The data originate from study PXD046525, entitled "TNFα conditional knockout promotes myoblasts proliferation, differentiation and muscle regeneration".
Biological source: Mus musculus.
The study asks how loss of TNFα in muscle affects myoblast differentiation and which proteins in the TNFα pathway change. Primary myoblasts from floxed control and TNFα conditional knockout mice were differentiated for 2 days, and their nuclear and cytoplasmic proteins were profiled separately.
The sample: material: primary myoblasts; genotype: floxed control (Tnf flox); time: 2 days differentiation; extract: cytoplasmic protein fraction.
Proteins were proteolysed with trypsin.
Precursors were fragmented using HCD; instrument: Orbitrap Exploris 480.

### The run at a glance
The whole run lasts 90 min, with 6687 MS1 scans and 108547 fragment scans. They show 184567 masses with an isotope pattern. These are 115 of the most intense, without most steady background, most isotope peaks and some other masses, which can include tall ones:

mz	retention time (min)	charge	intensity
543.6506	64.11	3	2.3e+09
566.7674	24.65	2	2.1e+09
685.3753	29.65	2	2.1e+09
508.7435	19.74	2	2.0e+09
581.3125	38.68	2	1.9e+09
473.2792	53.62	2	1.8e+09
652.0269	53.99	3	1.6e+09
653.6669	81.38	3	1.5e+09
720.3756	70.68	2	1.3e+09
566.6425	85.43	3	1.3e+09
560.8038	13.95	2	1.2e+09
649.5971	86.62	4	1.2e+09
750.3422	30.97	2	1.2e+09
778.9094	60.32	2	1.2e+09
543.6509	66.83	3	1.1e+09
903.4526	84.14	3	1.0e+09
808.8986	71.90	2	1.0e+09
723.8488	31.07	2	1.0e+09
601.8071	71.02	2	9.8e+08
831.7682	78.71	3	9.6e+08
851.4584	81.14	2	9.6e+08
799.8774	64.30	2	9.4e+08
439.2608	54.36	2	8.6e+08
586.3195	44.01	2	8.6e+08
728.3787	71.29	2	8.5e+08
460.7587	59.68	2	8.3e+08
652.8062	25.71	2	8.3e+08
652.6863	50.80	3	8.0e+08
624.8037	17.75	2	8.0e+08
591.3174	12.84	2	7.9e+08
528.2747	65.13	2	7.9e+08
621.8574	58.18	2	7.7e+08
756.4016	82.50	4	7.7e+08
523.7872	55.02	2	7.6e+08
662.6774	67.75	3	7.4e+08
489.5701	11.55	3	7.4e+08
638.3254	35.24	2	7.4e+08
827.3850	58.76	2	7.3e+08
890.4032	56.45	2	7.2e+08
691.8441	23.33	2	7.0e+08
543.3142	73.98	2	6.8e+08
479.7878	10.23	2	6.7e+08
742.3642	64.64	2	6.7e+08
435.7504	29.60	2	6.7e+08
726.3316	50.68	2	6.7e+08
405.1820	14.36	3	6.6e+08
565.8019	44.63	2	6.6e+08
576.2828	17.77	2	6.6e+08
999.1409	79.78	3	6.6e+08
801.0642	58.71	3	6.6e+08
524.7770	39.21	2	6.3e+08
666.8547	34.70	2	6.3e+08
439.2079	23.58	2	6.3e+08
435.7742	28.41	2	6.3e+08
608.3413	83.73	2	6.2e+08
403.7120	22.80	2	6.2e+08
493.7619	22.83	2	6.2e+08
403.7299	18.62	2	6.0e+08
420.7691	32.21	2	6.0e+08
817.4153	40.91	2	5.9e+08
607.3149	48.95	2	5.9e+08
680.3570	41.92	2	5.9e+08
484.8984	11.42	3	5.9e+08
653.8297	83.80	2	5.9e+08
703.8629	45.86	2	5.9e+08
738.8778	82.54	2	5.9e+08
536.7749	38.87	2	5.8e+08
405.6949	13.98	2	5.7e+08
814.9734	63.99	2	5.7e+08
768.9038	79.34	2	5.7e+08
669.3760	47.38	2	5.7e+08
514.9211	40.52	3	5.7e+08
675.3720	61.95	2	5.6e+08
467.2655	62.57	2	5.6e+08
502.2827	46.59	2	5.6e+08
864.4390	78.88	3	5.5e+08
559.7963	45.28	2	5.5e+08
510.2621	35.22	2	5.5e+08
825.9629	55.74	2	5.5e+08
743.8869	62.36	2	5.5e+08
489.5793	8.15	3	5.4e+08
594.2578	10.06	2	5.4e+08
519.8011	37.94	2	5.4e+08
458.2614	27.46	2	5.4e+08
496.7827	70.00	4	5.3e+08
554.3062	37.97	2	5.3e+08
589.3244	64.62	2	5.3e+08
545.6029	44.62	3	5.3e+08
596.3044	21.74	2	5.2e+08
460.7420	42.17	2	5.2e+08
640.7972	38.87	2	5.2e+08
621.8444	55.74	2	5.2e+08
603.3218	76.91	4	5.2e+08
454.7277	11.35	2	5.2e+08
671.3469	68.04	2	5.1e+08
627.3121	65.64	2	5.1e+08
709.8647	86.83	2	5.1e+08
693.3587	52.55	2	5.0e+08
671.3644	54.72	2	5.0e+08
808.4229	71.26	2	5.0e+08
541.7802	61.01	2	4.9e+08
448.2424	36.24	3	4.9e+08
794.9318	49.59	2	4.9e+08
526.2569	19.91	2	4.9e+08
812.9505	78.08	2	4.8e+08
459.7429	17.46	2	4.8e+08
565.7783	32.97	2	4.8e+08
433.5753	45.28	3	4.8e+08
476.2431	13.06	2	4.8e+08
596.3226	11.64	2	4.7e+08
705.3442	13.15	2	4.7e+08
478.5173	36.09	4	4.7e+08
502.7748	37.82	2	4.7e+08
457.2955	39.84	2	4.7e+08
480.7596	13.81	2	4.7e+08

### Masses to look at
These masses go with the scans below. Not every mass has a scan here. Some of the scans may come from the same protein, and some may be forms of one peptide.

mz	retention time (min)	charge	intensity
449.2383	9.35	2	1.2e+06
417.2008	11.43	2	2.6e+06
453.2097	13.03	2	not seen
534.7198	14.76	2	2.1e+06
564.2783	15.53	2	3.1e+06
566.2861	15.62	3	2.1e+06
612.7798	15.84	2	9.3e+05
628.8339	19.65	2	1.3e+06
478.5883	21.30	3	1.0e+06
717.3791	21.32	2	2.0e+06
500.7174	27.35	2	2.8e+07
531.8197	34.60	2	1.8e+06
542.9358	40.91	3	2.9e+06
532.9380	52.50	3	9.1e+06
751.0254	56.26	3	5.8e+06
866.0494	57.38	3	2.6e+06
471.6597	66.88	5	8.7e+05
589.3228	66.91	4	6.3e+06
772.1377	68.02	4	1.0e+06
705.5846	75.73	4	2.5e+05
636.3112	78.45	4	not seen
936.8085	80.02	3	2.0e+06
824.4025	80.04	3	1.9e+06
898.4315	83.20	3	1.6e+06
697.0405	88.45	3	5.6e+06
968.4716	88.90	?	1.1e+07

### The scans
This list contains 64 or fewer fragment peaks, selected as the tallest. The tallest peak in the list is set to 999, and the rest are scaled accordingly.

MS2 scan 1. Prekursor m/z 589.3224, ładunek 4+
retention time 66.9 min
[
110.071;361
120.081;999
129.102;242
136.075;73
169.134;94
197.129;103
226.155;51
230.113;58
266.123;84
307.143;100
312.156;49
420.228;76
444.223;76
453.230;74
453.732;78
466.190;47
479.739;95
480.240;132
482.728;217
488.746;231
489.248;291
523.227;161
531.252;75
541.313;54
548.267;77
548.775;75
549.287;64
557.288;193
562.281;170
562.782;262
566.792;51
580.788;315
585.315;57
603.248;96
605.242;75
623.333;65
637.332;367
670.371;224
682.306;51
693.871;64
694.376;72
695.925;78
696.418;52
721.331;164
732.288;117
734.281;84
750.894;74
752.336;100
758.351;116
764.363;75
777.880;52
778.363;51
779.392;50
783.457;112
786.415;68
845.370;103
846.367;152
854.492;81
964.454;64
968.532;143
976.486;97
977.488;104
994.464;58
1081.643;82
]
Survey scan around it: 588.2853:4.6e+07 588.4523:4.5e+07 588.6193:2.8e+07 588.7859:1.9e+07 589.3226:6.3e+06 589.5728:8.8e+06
Candidate sequences:
#1 HQQEPTKDPVILNALLHIC[+57.0215]K	99%
Annotation: 110.071 -> imm H; 129.102 -> y1-H2O; 266.123 -> b2; 307.143 -> y2; 312.156 -> internal DPV; 420.228 -> y3; 482.728 -> b8++; 523.227 -> b4; 531.252 -> b9++; 541.313 -> y9++; 557.288 -> y4; 580.788 -> b10++; 603.248 -> b5-NH3; 637.332 -> b11++; 670.371 -> y5; 693.871 -> b12++; 694.376 -> b12++ M+1; 695.925 -> y12++; 721.331 -> b6; 750.894 -> b13++; 783.457 -> y6; 786.415 -> b14++; 854.492 -> y7; 964.454 -> b8; 968.532 -> y8

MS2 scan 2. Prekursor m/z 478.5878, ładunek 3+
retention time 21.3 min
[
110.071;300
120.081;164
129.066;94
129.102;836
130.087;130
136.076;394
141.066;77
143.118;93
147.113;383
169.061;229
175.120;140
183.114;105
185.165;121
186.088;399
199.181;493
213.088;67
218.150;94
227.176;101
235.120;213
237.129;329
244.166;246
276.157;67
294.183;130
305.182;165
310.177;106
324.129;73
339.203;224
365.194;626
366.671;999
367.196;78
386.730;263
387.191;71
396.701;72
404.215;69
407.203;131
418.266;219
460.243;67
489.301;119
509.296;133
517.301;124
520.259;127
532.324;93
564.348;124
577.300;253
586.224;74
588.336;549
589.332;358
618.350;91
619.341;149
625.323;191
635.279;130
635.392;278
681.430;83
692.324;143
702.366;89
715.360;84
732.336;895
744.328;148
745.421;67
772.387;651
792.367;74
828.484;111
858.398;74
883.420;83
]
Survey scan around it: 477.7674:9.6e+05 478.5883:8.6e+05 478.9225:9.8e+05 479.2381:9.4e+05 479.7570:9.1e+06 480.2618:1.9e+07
Candidate sequences:
#1 KTTEELNEALSAK	90%
Annotation: 129.102 -> y1-H2O; 130.087 -> y1-NH3; 147.113 -> y1; 218.150 -> y2; 305.182 -> y3; 418.266 -> y4; 460.243 -> b4; 489.301 -> y5; 618.350 -> y6; 702.366 -> b6; 715.360 -> y7-NH3

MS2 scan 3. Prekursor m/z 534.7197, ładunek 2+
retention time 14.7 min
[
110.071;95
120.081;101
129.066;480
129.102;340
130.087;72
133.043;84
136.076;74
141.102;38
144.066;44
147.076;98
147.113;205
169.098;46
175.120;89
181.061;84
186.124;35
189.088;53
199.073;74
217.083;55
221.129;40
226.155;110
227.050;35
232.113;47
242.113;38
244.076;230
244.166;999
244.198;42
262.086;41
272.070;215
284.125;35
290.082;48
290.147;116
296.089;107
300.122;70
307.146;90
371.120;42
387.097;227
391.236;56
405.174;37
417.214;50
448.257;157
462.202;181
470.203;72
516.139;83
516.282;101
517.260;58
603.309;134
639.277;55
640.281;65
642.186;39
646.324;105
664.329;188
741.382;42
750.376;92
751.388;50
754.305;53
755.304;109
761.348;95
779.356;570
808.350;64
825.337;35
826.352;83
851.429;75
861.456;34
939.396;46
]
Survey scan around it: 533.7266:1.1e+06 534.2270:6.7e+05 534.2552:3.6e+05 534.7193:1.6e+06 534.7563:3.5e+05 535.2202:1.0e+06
Candidate sequences:
#1 EC[+57.0215]DESGFPK	99%
Annotation: 120.081 -> imm F; 129.102 -> y1-H2O; 130.087 -> y1-NH3; 133.043 -> imm C(cam); 147.113 -> y1; 189.088 -> internal ES-CO; 199.073 -> internal ES-H2O; 217.083 -> internal ES; 226.155 -> y2-H2O; 244.166 -> y2; 262.086 -> a2; 272.070 -> b2-H2O; 290.082 -> b2; 387.097 -> b3-H2O; 391.236 -> y3; 448.257 -> y4; 470.203 -> y8++; 516.139 -> b4-H2O; 646.324 -> y6-H2O; 664.329 -> y6; 761.348 -> y7-H2O; 779.356 -> y7; 939.396 -> y8

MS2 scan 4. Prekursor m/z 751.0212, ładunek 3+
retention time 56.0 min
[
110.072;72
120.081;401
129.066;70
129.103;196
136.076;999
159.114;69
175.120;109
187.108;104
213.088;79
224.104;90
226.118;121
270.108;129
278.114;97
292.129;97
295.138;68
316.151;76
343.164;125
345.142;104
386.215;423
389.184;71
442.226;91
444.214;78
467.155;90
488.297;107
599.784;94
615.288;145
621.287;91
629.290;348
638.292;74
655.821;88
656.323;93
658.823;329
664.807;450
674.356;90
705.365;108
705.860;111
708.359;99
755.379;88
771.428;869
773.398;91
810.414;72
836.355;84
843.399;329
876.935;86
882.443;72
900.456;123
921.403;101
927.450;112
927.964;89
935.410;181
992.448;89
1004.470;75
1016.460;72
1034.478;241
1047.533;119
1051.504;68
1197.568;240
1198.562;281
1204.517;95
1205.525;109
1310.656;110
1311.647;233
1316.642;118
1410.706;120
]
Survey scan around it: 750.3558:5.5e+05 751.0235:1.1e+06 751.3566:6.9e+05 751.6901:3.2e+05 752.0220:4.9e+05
Candidate sequences:
#1 DKDENSFVGPDFEPWANKR	99%
Annotation: 120.081 -> imm F; 175.120 -> y1; 226.118 -> b2-H2O; 270.108 -> internal GPD; 345.142 -> b6++; 386.215 -> y6++; 442.226 -> y7-NH3++; 488.297 -> y4; 658.823 -> y11++; 708.359 -> y12++; 771.428 -> y6; 836.355 -> b7; 882.443 -> y15++; 900.456 -> y7; 935.410 -> b8; 992.448 -> b9; 1004.470 -> y17++; 1047.533 -> y8; 1204.517 -> b11; 1205.525 -> b11 M+1; 1316.642 -> y11

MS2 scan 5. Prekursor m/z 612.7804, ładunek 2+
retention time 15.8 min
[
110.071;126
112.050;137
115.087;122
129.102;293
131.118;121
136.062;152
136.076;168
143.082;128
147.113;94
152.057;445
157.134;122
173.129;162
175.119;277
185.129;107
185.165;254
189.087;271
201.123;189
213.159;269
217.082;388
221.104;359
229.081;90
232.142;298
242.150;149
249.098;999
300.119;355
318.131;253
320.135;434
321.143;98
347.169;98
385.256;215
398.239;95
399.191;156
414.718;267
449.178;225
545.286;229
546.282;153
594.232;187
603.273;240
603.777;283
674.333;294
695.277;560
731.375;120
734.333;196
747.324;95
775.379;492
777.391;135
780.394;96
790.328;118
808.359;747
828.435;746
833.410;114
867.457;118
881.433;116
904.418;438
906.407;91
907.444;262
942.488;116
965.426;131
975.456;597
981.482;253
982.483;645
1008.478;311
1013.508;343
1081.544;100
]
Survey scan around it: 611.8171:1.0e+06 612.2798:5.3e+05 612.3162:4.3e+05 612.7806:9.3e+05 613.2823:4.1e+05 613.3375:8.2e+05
Candidate sequences:
#1 SETVLTC[+57.0215]SN[+0.9840]GR	98%
Annotation: 175.119 -> y1; 189.087 -> a2; 217.082 -> b2; 232.142 -> y2; 300.119 -> b3-H2O; 318.131 -> b3; 347.169 -> y3; 399.191 -> b4-H2O; 594.232 -> y5; 603.777 -> prec-H2O++; 695.277 -> y6; 808.359 -> y7; 907.444 -> y8; 1008.478 -> y9

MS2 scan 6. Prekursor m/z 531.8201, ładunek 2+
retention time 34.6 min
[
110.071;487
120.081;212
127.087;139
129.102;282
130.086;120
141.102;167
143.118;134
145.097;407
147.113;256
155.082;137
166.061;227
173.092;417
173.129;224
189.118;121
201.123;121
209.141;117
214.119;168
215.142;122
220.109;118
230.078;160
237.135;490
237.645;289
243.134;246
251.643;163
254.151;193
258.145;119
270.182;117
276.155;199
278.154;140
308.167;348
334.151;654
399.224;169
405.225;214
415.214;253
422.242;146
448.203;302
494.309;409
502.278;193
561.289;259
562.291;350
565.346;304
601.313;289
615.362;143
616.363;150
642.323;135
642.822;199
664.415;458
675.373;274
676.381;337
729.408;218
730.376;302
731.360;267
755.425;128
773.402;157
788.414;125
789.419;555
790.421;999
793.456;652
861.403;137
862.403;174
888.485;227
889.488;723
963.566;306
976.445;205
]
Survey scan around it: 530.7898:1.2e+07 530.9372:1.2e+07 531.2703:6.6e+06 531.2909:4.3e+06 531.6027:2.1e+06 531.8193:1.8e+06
Candidate sequences:
#1 VGIEVAPHLK	99%
Annotation: 110.071 -> imm H; 129.102 -> a2; 130.086 -> y1-NH3; 147.113 -> y1; 270.182 -> b3; 399.224 -> b4; 494.309 -> y4; 565.346 -> y5; 664.415 -> y6; 793.456 -> y7; 963.566 -> y9
Apparently also in the isolation window: VHAPPINMESVHMK (3+), giving 237.135 -> b2; 278.154 -> y2; 405.225 -> b4; 415.214 -> y3; 502.278 -> b5; 601.313 -> y5; 615.362 -> b6; 729.408 -> b7

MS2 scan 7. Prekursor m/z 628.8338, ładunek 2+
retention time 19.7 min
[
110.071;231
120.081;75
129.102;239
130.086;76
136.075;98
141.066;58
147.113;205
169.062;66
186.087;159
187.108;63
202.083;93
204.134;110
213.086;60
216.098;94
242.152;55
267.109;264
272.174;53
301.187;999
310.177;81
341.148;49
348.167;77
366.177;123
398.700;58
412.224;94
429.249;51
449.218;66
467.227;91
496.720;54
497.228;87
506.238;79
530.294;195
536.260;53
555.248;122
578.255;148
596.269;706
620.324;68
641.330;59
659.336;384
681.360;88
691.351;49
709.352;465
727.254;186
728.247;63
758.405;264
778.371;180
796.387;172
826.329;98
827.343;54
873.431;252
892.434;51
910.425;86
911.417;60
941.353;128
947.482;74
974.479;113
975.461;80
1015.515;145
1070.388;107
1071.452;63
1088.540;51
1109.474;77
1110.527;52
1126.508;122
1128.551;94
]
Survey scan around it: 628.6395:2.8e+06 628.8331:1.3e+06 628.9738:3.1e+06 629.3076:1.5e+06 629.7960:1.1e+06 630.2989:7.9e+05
Candidate sequences:
#1 KADKLDFEYK	90%
Annotation: 120.081 -> imm F; 129.102 -> y1-H2O; 130.086 -> y1-NH3; 136.075 -> imm Y; 147.113 -> y1; 310.177 -> y2; 398.700 -> y6-H2O++; 620.324 -> prec-NH3++; 796.387 -> y6-H2O; 947.482 -> b8; 1110.527 -> b9; 1128.551 -> y9

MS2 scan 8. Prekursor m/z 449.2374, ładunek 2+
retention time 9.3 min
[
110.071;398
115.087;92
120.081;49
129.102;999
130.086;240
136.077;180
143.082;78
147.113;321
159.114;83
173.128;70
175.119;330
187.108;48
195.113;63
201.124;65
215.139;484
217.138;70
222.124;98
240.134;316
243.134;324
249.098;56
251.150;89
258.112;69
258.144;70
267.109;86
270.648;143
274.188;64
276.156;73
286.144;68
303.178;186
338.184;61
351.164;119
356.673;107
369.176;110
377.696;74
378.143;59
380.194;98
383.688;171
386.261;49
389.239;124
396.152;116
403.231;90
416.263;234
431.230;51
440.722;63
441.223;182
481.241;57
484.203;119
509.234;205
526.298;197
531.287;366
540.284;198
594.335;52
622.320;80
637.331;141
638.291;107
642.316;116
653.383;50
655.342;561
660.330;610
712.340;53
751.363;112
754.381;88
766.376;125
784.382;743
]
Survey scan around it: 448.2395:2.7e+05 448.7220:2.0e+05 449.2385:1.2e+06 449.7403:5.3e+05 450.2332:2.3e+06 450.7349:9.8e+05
Candidate sequences:
#1 LEEHLEK	99%
Annotation: 110.071 -> imm H; 129.102 -> y1-H2O; 130.086 -> y1-NH3; 147.113 -> y1; 215.139 -> a2; 243.134 -> b2; 249.098 -> internal EH-H2O; 251.150 -> internal HL; 258.144 -> y2-H2O; 267.109 -> internal EH; 276.156 -> y2; 378.143 -> internal EEH-H2O; 380.194 -> internal EHL; 383.688 -> y6-H2O++; 389.239 -> y3; 396.152 -> internal EEH; 440.722 -> prec-NH3++; 481.241 -> a4; 509.234 -> b4; 526.298 -> y4; 622.320 -> b5; 637.331 -> y5-H2O; 655.342 -> y5; 751.363 -> b6; 766.376 -> y6-H2O; 784.382 -> y6

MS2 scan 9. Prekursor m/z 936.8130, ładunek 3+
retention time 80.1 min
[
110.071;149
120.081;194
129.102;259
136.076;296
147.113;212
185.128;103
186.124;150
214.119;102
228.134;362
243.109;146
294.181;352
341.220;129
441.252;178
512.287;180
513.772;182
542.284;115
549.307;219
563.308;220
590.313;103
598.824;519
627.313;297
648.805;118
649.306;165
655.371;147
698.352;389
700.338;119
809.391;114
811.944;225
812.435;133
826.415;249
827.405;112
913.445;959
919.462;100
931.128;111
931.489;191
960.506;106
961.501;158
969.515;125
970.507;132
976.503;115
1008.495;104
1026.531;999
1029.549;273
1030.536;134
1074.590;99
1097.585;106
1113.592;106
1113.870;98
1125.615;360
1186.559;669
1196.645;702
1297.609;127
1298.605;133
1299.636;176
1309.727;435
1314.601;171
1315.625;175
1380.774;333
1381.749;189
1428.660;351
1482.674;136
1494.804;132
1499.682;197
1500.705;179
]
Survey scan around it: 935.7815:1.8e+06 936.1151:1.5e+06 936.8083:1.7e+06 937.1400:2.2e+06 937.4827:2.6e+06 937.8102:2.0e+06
Candidate sequences:
#1 LNLYLHSGQVALANQC[+57.0215]LSQADAFFK	98%
Annotation: 110.071 -> imm H; 120.081 -> imm F; 129.102 -> y1-H2O; 136.076 -> imm Y; 147.113 -> y1; 185.128 -> internal AL; 228.134 -> b2; 243.109 -> internal NQ; 294.181 -> y2; 341.220 -> b3; 441.252 -> y3; 512.287 -> y4; 513.772 -> b9++; 563.308 -> b10++; 590.313 -> b11-NH3++; 598.824 -> b11++; 627.313 -> y5; 648.805 -> y11-H2O++; 649.306 -> y11-NH3++; 655.371 -> b12++; 698.352 -> y6; 809.391 -> y7-NH3; 811.944 -> b15++; 826.415 -> y7; 913.445 -> y8; 931.128 -> prec-NH3+++; 1026.531 -> b9; 1125.615 -> b10; 1186.559 -> y10; 1196.645 -> b11; 1309.727 -> b12; 1314.601 -> y11; 1380.774 -> b13; 1428.660 -> y12; 1482.674 -> y13-NH3; 1494.804 -> b14; 1499.682 -> y13

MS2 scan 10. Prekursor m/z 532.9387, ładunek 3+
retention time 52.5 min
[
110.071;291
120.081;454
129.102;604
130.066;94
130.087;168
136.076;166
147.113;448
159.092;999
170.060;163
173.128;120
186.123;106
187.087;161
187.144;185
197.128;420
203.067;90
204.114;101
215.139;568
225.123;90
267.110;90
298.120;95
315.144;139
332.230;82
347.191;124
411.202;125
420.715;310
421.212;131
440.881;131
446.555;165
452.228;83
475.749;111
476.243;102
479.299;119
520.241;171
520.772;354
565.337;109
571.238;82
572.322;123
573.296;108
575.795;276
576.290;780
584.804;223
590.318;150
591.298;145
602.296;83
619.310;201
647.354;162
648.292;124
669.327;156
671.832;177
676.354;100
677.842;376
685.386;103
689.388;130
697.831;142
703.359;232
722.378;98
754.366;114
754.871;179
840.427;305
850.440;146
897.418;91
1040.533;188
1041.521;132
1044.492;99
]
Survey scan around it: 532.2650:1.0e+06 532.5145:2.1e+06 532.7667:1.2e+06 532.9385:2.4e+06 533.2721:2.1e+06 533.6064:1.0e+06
Candidate sequences:
#1 ELWQSIHNLEAEK	99%
Annotation: 110.071 -> imm H; 129.102 -> y1-H2O; 130.066 -> y2-NH3++; 130.087 -> y1-NH3; 147.113 -> y1; 159.092 -> imm W; 215.139 -> a2; 225.123 -> b2-H2O; 315.144 -> internal WQ; 347.191 -> y3; 411.202 -> b3-H2O; 420.715 -> y7++; 452.228 -> y11+++; 476.243 -> y4; 520.772 -> y9++; 575.795 -> y10-H2O++; 576.290 -> y10-NH3++; 584.804 -> y10++; 669.327 -> y11-NH3++; 677.842 -> y11++; 703.359 -> y6; 840.427 -> y7; 1040.533 -> y9

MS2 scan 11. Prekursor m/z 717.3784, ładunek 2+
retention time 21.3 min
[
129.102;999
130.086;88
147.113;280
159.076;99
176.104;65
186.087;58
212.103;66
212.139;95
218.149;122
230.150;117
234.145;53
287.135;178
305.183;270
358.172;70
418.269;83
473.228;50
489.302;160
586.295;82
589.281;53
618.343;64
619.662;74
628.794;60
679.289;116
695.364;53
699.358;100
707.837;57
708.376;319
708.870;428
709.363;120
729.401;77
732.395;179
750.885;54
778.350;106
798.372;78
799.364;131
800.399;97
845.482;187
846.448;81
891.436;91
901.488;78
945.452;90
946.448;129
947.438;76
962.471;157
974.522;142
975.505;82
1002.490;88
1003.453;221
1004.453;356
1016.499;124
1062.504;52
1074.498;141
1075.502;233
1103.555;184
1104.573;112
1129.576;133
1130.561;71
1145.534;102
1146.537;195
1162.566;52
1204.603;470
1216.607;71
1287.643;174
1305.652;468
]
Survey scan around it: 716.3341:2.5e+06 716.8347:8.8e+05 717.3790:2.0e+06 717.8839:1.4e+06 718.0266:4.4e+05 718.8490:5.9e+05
The same neutral mass as scan 2, at another charge and at about the same time. Recurring here: scan 2's y1, y2, y3, y4, y5 and y6.
Candidate sequences:
#1 KTTEELNEALSAK	99%
Annotation: 129.102 -> y1-H2O; 130.086 -> y1-NH3; 147.113 -> y1; 159.076 -> internal SA; 212.139 -> b2-H2O; 218.149 -> y2; 230.150 -> b2; 305.183 -> y3; 418.269 -> y4; 473.228 -> b8++; 489.302 -> y5; 589.281 -> b5; 618.343 -> y6; 708.376 -> prec-H2O++; 708.870 -> prec-NH3++; 732.395 -> y7; 845.482 -> y8; 945.452 -> b8; 974.522 -> y9; 1016.499 -> b9; 1103.555 -> y10; 1129.576 -> b10; 1204.603 -> y11; 1216.607 -> b11; 1287.643 -> b12; 1305.652 -> y12

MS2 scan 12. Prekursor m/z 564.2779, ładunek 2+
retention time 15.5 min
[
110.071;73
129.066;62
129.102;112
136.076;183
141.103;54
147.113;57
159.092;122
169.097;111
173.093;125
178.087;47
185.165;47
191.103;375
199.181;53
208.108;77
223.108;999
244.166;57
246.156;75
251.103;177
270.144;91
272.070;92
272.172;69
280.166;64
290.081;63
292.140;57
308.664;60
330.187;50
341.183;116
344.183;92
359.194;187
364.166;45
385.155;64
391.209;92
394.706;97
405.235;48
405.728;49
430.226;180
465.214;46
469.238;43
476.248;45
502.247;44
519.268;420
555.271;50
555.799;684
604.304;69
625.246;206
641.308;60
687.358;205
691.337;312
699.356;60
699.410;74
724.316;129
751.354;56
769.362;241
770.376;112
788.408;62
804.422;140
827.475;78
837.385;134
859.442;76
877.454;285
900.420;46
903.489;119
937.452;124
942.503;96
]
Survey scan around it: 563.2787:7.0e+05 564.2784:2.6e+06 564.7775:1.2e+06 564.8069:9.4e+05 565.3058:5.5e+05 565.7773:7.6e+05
Candidate sequences:
#1 SYPGHVQPATA	50%
Annotation: 110.071 -> imm H; 136.076 -> imm Y; 141.103 -> internal PA-CO; 169.097 -> internal PA; 173.093 -> y2-H2O; 191.103 -> y2; 223.108 -> a2; 251.103 -> b2; 270.144 -> internal PAT; 292.140 -> internal PGH; 341.183 -> y4-H2O; 359.194 -> y4; 391.209 -> internal PGHV; 430.226 -> y9-H2O++; 469.238 -> b9++; 519.268 -> internal PGHVQ; 555.271 -> prec-H2O++; 641.308 -> b6; 751.354 -> b7-H2O; 769.362 -> b7; 859.442 -> y9-H2O; 877.454 -> y9; 937.452 -> b9

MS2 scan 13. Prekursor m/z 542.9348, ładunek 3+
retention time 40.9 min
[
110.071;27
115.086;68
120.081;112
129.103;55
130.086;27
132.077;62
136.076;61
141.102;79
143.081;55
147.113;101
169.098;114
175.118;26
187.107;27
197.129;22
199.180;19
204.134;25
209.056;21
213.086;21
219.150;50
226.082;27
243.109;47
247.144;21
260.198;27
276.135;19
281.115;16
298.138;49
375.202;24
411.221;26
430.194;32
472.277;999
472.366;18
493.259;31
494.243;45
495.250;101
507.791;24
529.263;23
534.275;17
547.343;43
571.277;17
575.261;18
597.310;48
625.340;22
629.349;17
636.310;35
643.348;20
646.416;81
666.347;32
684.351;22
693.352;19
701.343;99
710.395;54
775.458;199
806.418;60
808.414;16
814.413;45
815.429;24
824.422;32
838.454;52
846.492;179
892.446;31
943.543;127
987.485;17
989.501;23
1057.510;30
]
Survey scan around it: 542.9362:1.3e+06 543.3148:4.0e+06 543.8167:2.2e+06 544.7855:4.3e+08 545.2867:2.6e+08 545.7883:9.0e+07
Candidate sequences:
#1 NQIDVNEISC[+57.0215]HLGK	90%
Annotation: 110.071 -> imm H; 129.103 -> y1-H2O; 130.086 -> y1-NH3; 147.113 -> y1; 187.107 -> y2-NH3; 204.134 -> y2; 226.082 -> b2-NH3; 243.109 -> b2; 529.263 -> y9++; 636.310 -> y11++; 701.343 -> y6; 1057.510 -> y9

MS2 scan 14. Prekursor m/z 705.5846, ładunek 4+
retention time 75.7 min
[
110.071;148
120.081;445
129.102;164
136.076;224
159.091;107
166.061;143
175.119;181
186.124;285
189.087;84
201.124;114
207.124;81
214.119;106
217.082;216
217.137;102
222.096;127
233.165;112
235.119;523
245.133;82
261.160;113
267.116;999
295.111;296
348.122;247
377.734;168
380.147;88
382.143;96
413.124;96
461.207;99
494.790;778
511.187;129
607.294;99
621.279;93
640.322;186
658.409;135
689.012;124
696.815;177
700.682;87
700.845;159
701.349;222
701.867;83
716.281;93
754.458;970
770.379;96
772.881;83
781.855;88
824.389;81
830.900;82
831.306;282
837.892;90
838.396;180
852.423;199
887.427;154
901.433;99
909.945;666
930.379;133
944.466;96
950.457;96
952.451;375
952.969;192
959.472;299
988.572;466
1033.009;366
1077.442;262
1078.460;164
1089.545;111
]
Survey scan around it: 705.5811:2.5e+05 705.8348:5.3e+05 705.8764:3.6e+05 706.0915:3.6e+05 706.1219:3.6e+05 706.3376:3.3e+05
Candidate sequences:
#1 MYSEMIFVN[+0.9840]GFVHC[+57.0215]DPHPGNVLVR	98%
Annotation: 110.071 -> imm H; 120.081 -> imm F; 136.076 -> imm Y; 175.119 -> y1; 186.124 -> internal NV-CO; 189.087 -> internal SE-CO; 207.124 -> internal PH-CO; 214.119 -> internal NV; 217.082 -> internal SE; 217.137 -> internal MI-CO; 233.165 -> internal IF-CO; 235.119 -> internal PH; 245.133 -> internal MI; 261.160 -> internal IF; 267.116 -> a2; 295.111 -> b2; 348.122 -> internal SEM; 377.734 -> y7++; 380.147 -> internal YSE; 382.143 -> b3; 413.124 -> internal HC[+57.0215]D; 461.207 -> internal SEMI; 494.790 -> y9++; 511.187 -> b4; 689.012 -> y18+++; 700.845 -> y12++; 701.349 -> y12++ M+1; 754.458 -> y7; 770.379 -> y20+++; 852.423 -> y15++; 901.433 -> y16-NH3++; 909.945 -> y16++; 950.457 -> y17-H2O++; 959.472 -> y17++; 988.572 -> y9; 1033.009 -> y18++; 1089.545 -> y19++

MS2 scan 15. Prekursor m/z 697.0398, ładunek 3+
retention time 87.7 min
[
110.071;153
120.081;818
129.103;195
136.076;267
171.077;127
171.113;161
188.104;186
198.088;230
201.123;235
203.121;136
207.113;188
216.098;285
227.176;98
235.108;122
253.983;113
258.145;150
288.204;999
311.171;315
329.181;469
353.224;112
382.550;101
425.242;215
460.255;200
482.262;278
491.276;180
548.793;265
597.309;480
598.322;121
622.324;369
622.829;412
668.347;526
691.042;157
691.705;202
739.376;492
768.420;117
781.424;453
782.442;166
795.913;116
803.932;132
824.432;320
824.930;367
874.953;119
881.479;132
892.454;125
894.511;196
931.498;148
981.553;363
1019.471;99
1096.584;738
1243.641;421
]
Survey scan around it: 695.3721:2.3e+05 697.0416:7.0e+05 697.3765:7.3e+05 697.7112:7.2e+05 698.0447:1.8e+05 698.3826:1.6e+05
Candidate sequences:
#1 QSLLGLSFFN[+0.9840]SILAHGDLR	99%
Annotation: 110.071 -> imm H; 120.081 -> imm F; 171.113 -> internal LG; 188.104 -> a2; 198.088 -> b2-H2O; 201.123 -> internal SL; 207.113 -> internal SF-CO; 216.098 -> b2; 227.176 -> internal LL; 235.108 -> internal SF; 258.145 -> internal GLS; 288.204 -> y2; 311.171 -> b3-H2O; 329.181 -> b3; 425.242 -> b4-NH3; 460.255 -> y4; 482.262 -> b5-NH3; 491.276 -> y9++; 548.793 -> y10++; 597.309 -> y5; 622.324 -> y11++; 622.829 -> y11++ M+1; 668.347 -> y6; 691.042 -> prec-H2O+++; 739.376 -> y13++; 781.424 -> y7; 795.913 -> y14++; 824.432 -> y15++; 824.930 -> y15++ M+1; 892.454 -> b17-H2O++; 894.511 -> y8; 981.553 -> y9; 1096.584 -> y10; 1243.641 -> y11

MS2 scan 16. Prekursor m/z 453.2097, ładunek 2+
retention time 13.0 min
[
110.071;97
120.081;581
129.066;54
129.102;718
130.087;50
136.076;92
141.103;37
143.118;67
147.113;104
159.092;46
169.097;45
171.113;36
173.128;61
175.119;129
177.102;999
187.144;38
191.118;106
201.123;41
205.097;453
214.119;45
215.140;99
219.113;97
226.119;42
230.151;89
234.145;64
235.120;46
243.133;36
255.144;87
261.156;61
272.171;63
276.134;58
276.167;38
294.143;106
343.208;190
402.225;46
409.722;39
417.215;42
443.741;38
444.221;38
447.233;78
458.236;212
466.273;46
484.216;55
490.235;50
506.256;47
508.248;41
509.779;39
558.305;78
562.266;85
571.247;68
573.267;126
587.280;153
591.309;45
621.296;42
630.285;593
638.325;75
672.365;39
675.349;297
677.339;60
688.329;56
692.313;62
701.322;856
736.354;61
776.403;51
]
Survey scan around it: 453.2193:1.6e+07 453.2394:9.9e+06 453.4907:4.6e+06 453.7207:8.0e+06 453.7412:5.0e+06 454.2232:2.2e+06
Candidate sequences: no confident match

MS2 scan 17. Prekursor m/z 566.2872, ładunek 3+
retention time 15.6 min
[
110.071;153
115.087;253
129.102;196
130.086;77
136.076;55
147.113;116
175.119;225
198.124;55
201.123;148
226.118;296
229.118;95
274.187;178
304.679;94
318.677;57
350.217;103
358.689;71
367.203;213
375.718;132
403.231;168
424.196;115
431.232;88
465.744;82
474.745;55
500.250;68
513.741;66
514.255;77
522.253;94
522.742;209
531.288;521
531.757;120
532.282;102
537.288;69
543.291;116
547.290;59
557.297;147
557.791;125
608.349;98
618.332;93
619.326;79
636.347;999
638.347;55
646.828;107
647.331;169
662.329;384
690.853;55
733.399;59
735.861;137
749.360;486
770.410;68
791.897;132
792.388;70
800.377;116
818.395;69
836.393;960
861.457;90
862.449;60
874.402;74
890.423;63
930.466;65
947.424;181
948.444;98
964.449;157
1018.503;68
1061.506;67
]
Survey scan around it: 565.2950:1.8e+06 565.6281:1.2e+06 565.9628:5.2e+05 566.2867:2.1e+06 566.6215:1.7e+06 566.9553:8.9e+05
Candidate sequences:
#1 VLHSQAPQSSMQEVR	99%
Annotation: 110.071 -> imm H; 175.119 -> y1; 198.124 -> internal PQ-CO; 201.123 -> internal EV-CO; 226.118 -> internal PQ; 229.118 -> internal EV; 274.187 -> y2; 318.677 -> b6++; 350.217 -> b3; 358.689 -> b7-NH3++; 367.203 -> b7++; 403.231 -> y3; 424.196 -> internal HSQA; 431.232 -> b8++; 465.744 -> b9-H2O++; 474.745 -> b9++; 522.253 -> y9-H2O++; 522.742 -> y9-NH3++; 531.288 -> y4; 608.349 -> a6; 618.332 -> b6-H2O; 619.326 -> b6-NH3; 636.347 -> b6; 662.329 -> y5; 733.399 -> b7; 749.360 -> y6; 836.393 -> y7; 861.457 -> b8; 947.424 -> y8-NH3; 964.449 -> y8; 1018.503 -> b10-NH3; 1061.506 -> y9

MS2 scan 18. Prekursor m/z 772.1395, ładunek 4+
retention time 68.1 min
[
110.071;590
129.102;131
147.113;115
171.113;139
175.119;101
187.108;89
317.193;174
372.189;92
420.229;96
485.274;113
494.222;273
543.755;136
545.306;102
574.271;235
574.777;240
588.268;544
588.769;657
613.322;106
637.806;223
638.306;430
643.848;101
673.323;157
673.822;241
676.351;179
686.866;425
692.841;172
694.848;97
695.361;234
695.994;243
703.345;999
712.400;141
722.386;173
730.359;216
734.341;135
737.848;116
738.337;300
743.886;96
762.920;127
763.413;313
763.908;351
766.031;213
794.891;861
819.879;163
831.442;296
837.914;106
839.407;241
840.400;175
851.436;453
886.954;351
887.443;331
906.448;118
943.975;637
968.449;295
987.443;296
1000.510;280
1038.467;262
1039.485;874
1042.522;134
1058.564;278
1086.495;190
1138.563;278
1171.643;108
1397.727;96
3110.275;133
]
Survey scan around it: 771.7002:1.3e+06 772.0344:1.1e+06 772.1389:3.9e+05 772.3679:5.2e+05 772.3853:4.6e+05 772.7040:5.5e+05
Candidate sequences:
#1 VSGDKNEEQVLNAIEAYTEHRPEITSR	90%
Annotation: 110.071 -> imm H; 175.119 -> y1; 187.108 -> b2; 372.189 -> internal KNE; 494.222 -> b9++; 543.755 -> b10++; 613.322 -> y10++; 692.841 -> b13++; 694.848 -> y11++; 730.359 -> y12++; 794.891 -> y13++; 840.400 -> b16-H2O++; 851.436 -> y14++; 886.954 -> y15++; 943.975 -> y16++; 987.443 -> b9; 1000.510 -> y17++; 1086.495 -> b10

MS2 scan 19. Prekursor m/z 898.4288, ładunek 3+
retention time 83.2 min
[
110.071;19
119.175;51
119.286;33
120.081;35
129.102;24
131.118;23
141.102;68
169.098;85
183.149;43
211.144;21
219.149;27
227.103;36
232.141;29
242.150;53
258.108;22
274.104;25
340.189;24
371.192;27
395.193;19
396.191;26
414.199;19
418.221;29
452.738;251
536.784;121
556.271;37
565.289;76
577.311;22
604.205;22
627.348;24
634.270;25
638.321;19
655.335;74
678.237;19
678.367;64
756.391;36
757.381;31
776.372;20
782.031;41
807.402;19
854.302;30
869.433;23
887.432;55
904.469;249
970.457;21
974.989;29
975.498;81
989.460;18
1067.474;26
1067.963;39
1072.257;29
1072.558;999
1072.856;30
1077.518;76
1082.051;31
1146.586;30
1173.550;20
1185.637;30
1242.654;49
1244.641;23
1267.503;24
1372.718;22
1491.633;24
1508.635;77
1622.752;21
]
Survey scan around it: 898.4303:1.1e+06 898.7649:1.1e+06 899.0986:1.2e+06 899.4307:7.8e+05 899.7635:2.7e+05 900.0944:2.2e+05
Candidate sequences:
#1 LQEGGAVTMTC[+57.0215]SSEGLPAPEIFWGR	99%
Annotation: 120.081 -> imm F; 141.102 -> internal PA-CO; 169.098 -> internal PA; 183.149 -> internal LP-CO; 211.144 -> internal LP; 227.103 -> internal PE; 232.141 -> y2; 242.150 -> b2; 258.108 -> internal QE; 274.104 -> internal SEG; 340.189 -> internal PEI; 371.192 -> b3; 395.193 -> internal PAPE; 418.221 -> y3; 452.738 -> y7++; 536.784 -> y9++; 556.271 -> b6; 565.289 -> y4; 627.348 -> a7; 638.321 -> b7-NH3; 655.335 -> b7; 678.367 -> y5; 756.391 -> b8; 807.402 -> y6; 869.433 -> b9-H2O; 887.432 -> b9; 904.469 -> y7; 970.457 -> b10-H2O; 975.498 -> y8; 1072.558 -> y9; 1185.637 -> y10; 1242.654 -> y11; 1491.633 -> b15-NH3; 1508.635 -> b15

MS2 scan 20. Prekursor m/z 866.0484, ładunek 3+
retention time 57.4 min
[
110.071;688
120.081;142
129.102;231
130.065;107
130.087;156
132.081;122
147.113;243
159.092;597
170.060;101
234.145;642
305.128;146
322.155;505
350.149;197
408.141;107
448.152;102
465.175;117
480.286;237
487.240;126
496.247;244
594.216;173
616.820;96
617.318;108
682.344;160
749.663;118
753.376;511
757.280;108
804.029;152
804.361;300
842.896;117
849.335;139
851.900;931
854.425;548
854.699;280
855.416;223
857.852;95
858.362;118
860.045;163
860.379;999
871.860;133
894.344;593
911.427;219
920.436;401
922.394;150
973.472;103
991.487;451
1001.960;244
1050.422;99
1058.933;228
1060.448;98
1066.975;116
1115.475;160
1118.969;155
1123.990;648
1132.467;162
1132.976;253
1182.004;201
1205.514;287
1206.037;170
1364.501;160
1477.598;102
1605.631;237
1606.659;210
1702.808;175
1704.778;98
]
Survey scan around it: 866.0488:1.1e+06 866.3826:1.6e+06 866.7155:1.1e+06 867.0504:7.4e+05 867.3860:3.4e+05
Candidate sequences:
#1 WYDEYHPEEDLQHTASDFVSK	99%
Annotation: 110.071 -> imm H; 120.081 -> imm F; 129.102 -> y1-H2O; 130.087 -> y1-NH3; 147.113 -> y1; 159.092 -> imm W; 234.145 -> y2; 322.155 -> a2; 350.149 -> b2; 408.141 -> internal YDE; 465.175 -> b3; 480.286 -> y4; 487.240 -> y9-H2O++; 496.247 -> y9++; 594.216 -> b4; 616.820 -> y11++; 617.318 -> y11++ M+1; 682.344 -> y6; 749.663 -> y19+++; 753.376 -> y7; 757.280 -> b5; 842.896 -> y15-H2O++; 851.900 -> y15++; 854.425 -> y8; 860.045 -> prec-H2O+++; 860.379 -> prec-NH3+++; 871.860 -> b13++; 894.344 -> b6; 911.427 -> y16-H2O++; 920.436 -> y16++; 922.394 -> b14++; 973.472 -> y9-H2O; 991.487 -> y9; 1001.960 -> y17++; 1050.422 -> b17-NH3++; 1058.933 -> b17++; 1115.475 -> y19-NH3++; 1123.990 -> y19++; 1132.467 -> b18++; 1132.976 -> b18++ M+1; 1182.004 -> b19++; 1205.514 -> y20++; 1364.501 -> b10; 1477.598 -> b11; 1605.631 -> b12; 1702.808 -> y15

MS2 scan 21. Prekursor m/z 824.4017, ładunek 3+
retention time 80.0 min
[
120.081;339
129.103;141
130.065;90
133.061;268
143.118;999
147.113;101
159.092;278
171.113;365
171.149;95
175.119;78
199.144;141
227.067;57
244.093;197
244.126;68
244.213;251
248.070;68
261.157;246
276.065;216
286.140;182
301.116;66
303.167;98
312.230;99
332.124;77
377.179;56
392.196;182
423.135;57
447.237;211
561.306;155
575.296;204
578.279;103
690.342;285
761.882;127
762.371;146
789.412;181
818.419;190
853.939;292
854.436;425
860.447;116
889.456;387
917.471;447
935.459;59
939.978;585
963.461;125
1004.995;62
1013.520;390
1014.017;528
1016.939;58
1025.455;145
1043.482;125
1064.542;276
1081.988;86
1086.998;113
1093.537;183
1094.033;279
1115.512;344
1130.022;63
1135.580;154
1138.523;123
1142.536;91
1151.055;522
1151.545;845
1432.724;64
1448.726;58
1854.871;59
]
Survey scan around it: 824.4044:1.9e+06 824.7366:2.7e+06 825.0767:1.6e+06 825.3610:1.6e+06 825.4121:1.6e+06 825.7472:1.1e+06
Candidate sequences:
#1 AVDC[+57.0215]FTAALSVRPNDYLMWNK	99%
Annotation: 120.081 -> imm F; 129.103 -> y1-H2O; 143.118 -> a2; 147.113 -> y1; 159.092 -> imm W; 171.113 -> b2; 244.126 -> y2-NH3; 248.070 -> internal DC[+57.0215]-CO; 261.157 -> y2; 276.065 -> internal DC[+57.0215]; 286.140 -> b3; 423.135 -> internal DC[+57.0215]F; 447.237 -> y3; 578.279 -> y4; 761.882 -> y12++; 818.419 -> y13++; 853.939 -> y14++; 854.436 -> y6; 889.456 -> y15++; 939.978 -> y16++; 1004.995 -> y17-NH3++; 1013.520 -> y17++; 1014.017 -> y17++ M+1; 1093.537 -> y18++; 1094.033 -> y18++ M+1; 1142.536 -> y19-NH3++; 1151.055 -> y19++

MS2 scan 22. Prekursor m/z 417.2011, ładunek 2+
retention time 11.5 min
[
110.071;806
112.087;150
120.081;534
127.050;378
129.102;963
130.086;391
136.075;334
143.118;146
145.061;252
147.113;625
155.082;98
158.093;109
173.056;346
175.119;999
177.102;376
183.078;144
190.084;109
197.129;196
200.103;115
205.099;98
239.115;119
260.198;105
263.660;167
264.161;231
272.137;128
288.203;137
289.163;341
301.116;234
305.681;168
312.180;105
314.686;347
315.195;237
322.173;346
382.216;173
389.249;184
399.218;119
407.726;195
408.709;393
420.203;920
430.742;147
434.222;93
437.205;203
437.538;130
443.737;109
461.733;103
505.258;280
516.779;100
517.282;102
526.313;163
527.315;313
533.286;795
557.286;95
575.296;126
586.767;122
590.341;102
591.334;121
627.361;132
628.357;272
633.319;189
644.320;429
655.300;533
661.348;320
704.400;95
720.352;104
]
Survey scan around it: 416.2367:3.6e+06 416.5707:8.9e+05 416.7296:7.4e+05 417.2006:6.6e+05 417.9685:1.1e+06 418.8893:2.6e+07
Candidate sequences:
#1 GDQLMNR	98%
Annotation: 112.087 -> imm R-NH3; 145.061 -> a2; 158.093 -> y1-NH3; 173.056 -> b2; 175.119 -> y1; 272.137 -> y2-NH3; 289.163 -> y2; 301.116 -> b3; 420.203 -> y3; 533.286 -> y4; 644.320 -> y5-NH3; 661.348 -> y5

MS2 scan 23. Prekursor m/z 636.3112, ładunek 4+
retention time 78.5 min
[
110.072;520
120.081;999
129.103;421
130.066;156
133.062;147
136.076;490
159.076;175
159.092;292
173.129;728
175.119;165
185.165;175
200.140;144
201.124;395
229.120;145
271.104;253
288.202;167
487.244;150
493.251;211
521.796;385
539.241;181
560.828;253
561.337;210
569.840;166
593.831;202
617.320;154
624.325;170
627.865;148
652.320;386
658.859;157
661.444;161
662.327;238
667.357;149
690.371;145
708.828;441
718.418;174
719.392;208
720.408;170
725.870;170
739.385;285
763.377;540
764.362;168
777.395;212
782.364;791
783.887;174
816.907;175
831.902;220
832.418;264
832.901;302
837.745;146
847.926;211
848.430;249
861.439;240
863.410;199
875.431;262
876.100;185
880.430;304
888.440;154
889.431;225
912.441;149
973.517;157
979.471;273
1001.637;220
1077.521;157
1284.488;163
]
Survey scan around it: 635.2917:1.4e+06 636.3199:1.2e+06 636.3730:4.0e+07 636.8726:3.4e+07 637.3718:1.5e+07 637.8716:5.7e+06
Candidate sequences:
#1 QC[+57.0215]HLLLDVFNSTEHELTVC[+57.0215]AR	90%
Annotation: 110.072 -> imm H; 120.081 -> imm F; 175.119 -> y1; 487.244 -> y4-H2O; 493.251 -> y8++; 539.241 -> b4; 624.325 -> a5; 652.320 -> b5; 708.828 -> y12++; 719.392 -> y6; 782.364 -> y13++; 831.902 -> y14++; 848.430 -> y7; 863.410 -> b7-NH3; 880.430 -> b7

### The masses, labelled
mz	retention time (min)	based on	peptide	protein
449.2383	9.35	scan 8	LEEHLEK	Hook3 (or a close relative)
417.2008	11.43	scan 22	GDQLMNR	Vcam1
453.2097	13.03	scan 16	unlabelled	-
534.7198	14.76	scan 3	EC[+57.0215]DESGFPK	Vps35l
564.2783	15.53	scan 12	SYPGHVQPATA (uncertain)	Hook3, if the peptide is right
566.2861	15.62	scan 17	VLHSQAPQSSMQEVR	Adck1
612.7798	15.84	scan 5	SETVLTC[+57.0215]SN[+0.9840]GR	Itga3
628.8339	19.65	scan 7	KADKLDFEYK	Hook3
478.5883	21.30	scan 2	KTTEELNEALSAK	Hook3
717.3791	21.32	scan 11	KTTEELNEALSAK	Hook3
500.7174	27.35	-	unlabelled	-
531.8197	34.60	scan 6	VGIEVAPHLK	Vps35l
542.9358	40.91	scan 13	NQIDVNEISC[+57.0215]HLGK	Adck1
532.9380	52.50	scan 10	ELWQSIHNLEAEK	Tnnt2
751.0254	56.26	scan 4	DKDENSFVGPDFEPWANKR	Vps35l
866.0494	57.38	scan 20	WYDEYHPEEDLQHTASDFVSK	Pex5
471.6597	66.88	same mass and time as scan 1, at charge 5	HQQEPTKDPVILNALLHIC[+57.0215]K	Vps35l
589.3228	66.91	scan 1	HQQEPTKDPVILNALLHIC[+57.0215]K	Vps35l
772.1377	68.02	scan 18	VSGDKNEEQVLNAIEAYTEHRPEITSR	Zer1
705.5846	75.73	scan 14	MYSEMIFVN[+0.9840]GFVHC[+57.0215]DPHPGNVLVR	Adck1
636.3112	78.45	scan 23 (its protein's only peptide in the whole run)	QC[+57.0215]HLLLDVFNSTEHELTVC[+57.0215]AR	Trappc9 (rests on one peptide)
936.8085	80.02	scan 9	LNLYLHSGQVALANQC[+57.0215]LSQADAFFK	Vps35l
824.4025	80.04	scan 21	AVDC[+57.0215]FTAALSVRPNDYLMWNK	Pex5
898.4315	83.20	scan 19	LQEGGAVTMTC[+57.0215]SSEGLPAPEIFWGR	Vcam1
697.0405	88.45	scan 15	QSLLGLSFFN[+0.9840]SILAHGDLR	Vps35l
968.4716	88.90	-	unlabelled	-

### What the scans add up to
- Scans 1, 3, 4, 6, 9 and 15: 6 peptides of VPS35 endosomal protein-sorting factor-like (Vps35l, Q8BWQ6). These scans cover residues 103-121, 342-351, 453-461, 596-615, 722-746 and 887-905 of its 963 residues.
- Scans 2, 7, 8 and 11: 3 peptides of Protein Hook homolog 3 (Hook3, Q8BUK6). These scans cover residues 180-192, 388-397 and 548-554 of its 718 residues. 1 of the peptides could also come from a close relative. Scan 12 may belong here too.
- Scans 13, 14 and 17: 3 peptides of AarF domain-containing protein kinase 1 (Adck1, Q9D0L4). These scans cover residues 117-131 and 280-317 of its 525 residues.
- Scans 19 and 22: 2 peptides of Vascular cell adhesion protein 1 (Vcam1, P29533). These scans cover residues 155-161 and 236-260 of its 739 residues.
- Scans 20 and 21: 2 peptides of Peroxisomal targeting signal 1 receptor (Pex5, O09012). These scans cover residues 185-205 and 507-527 of its 639 residues.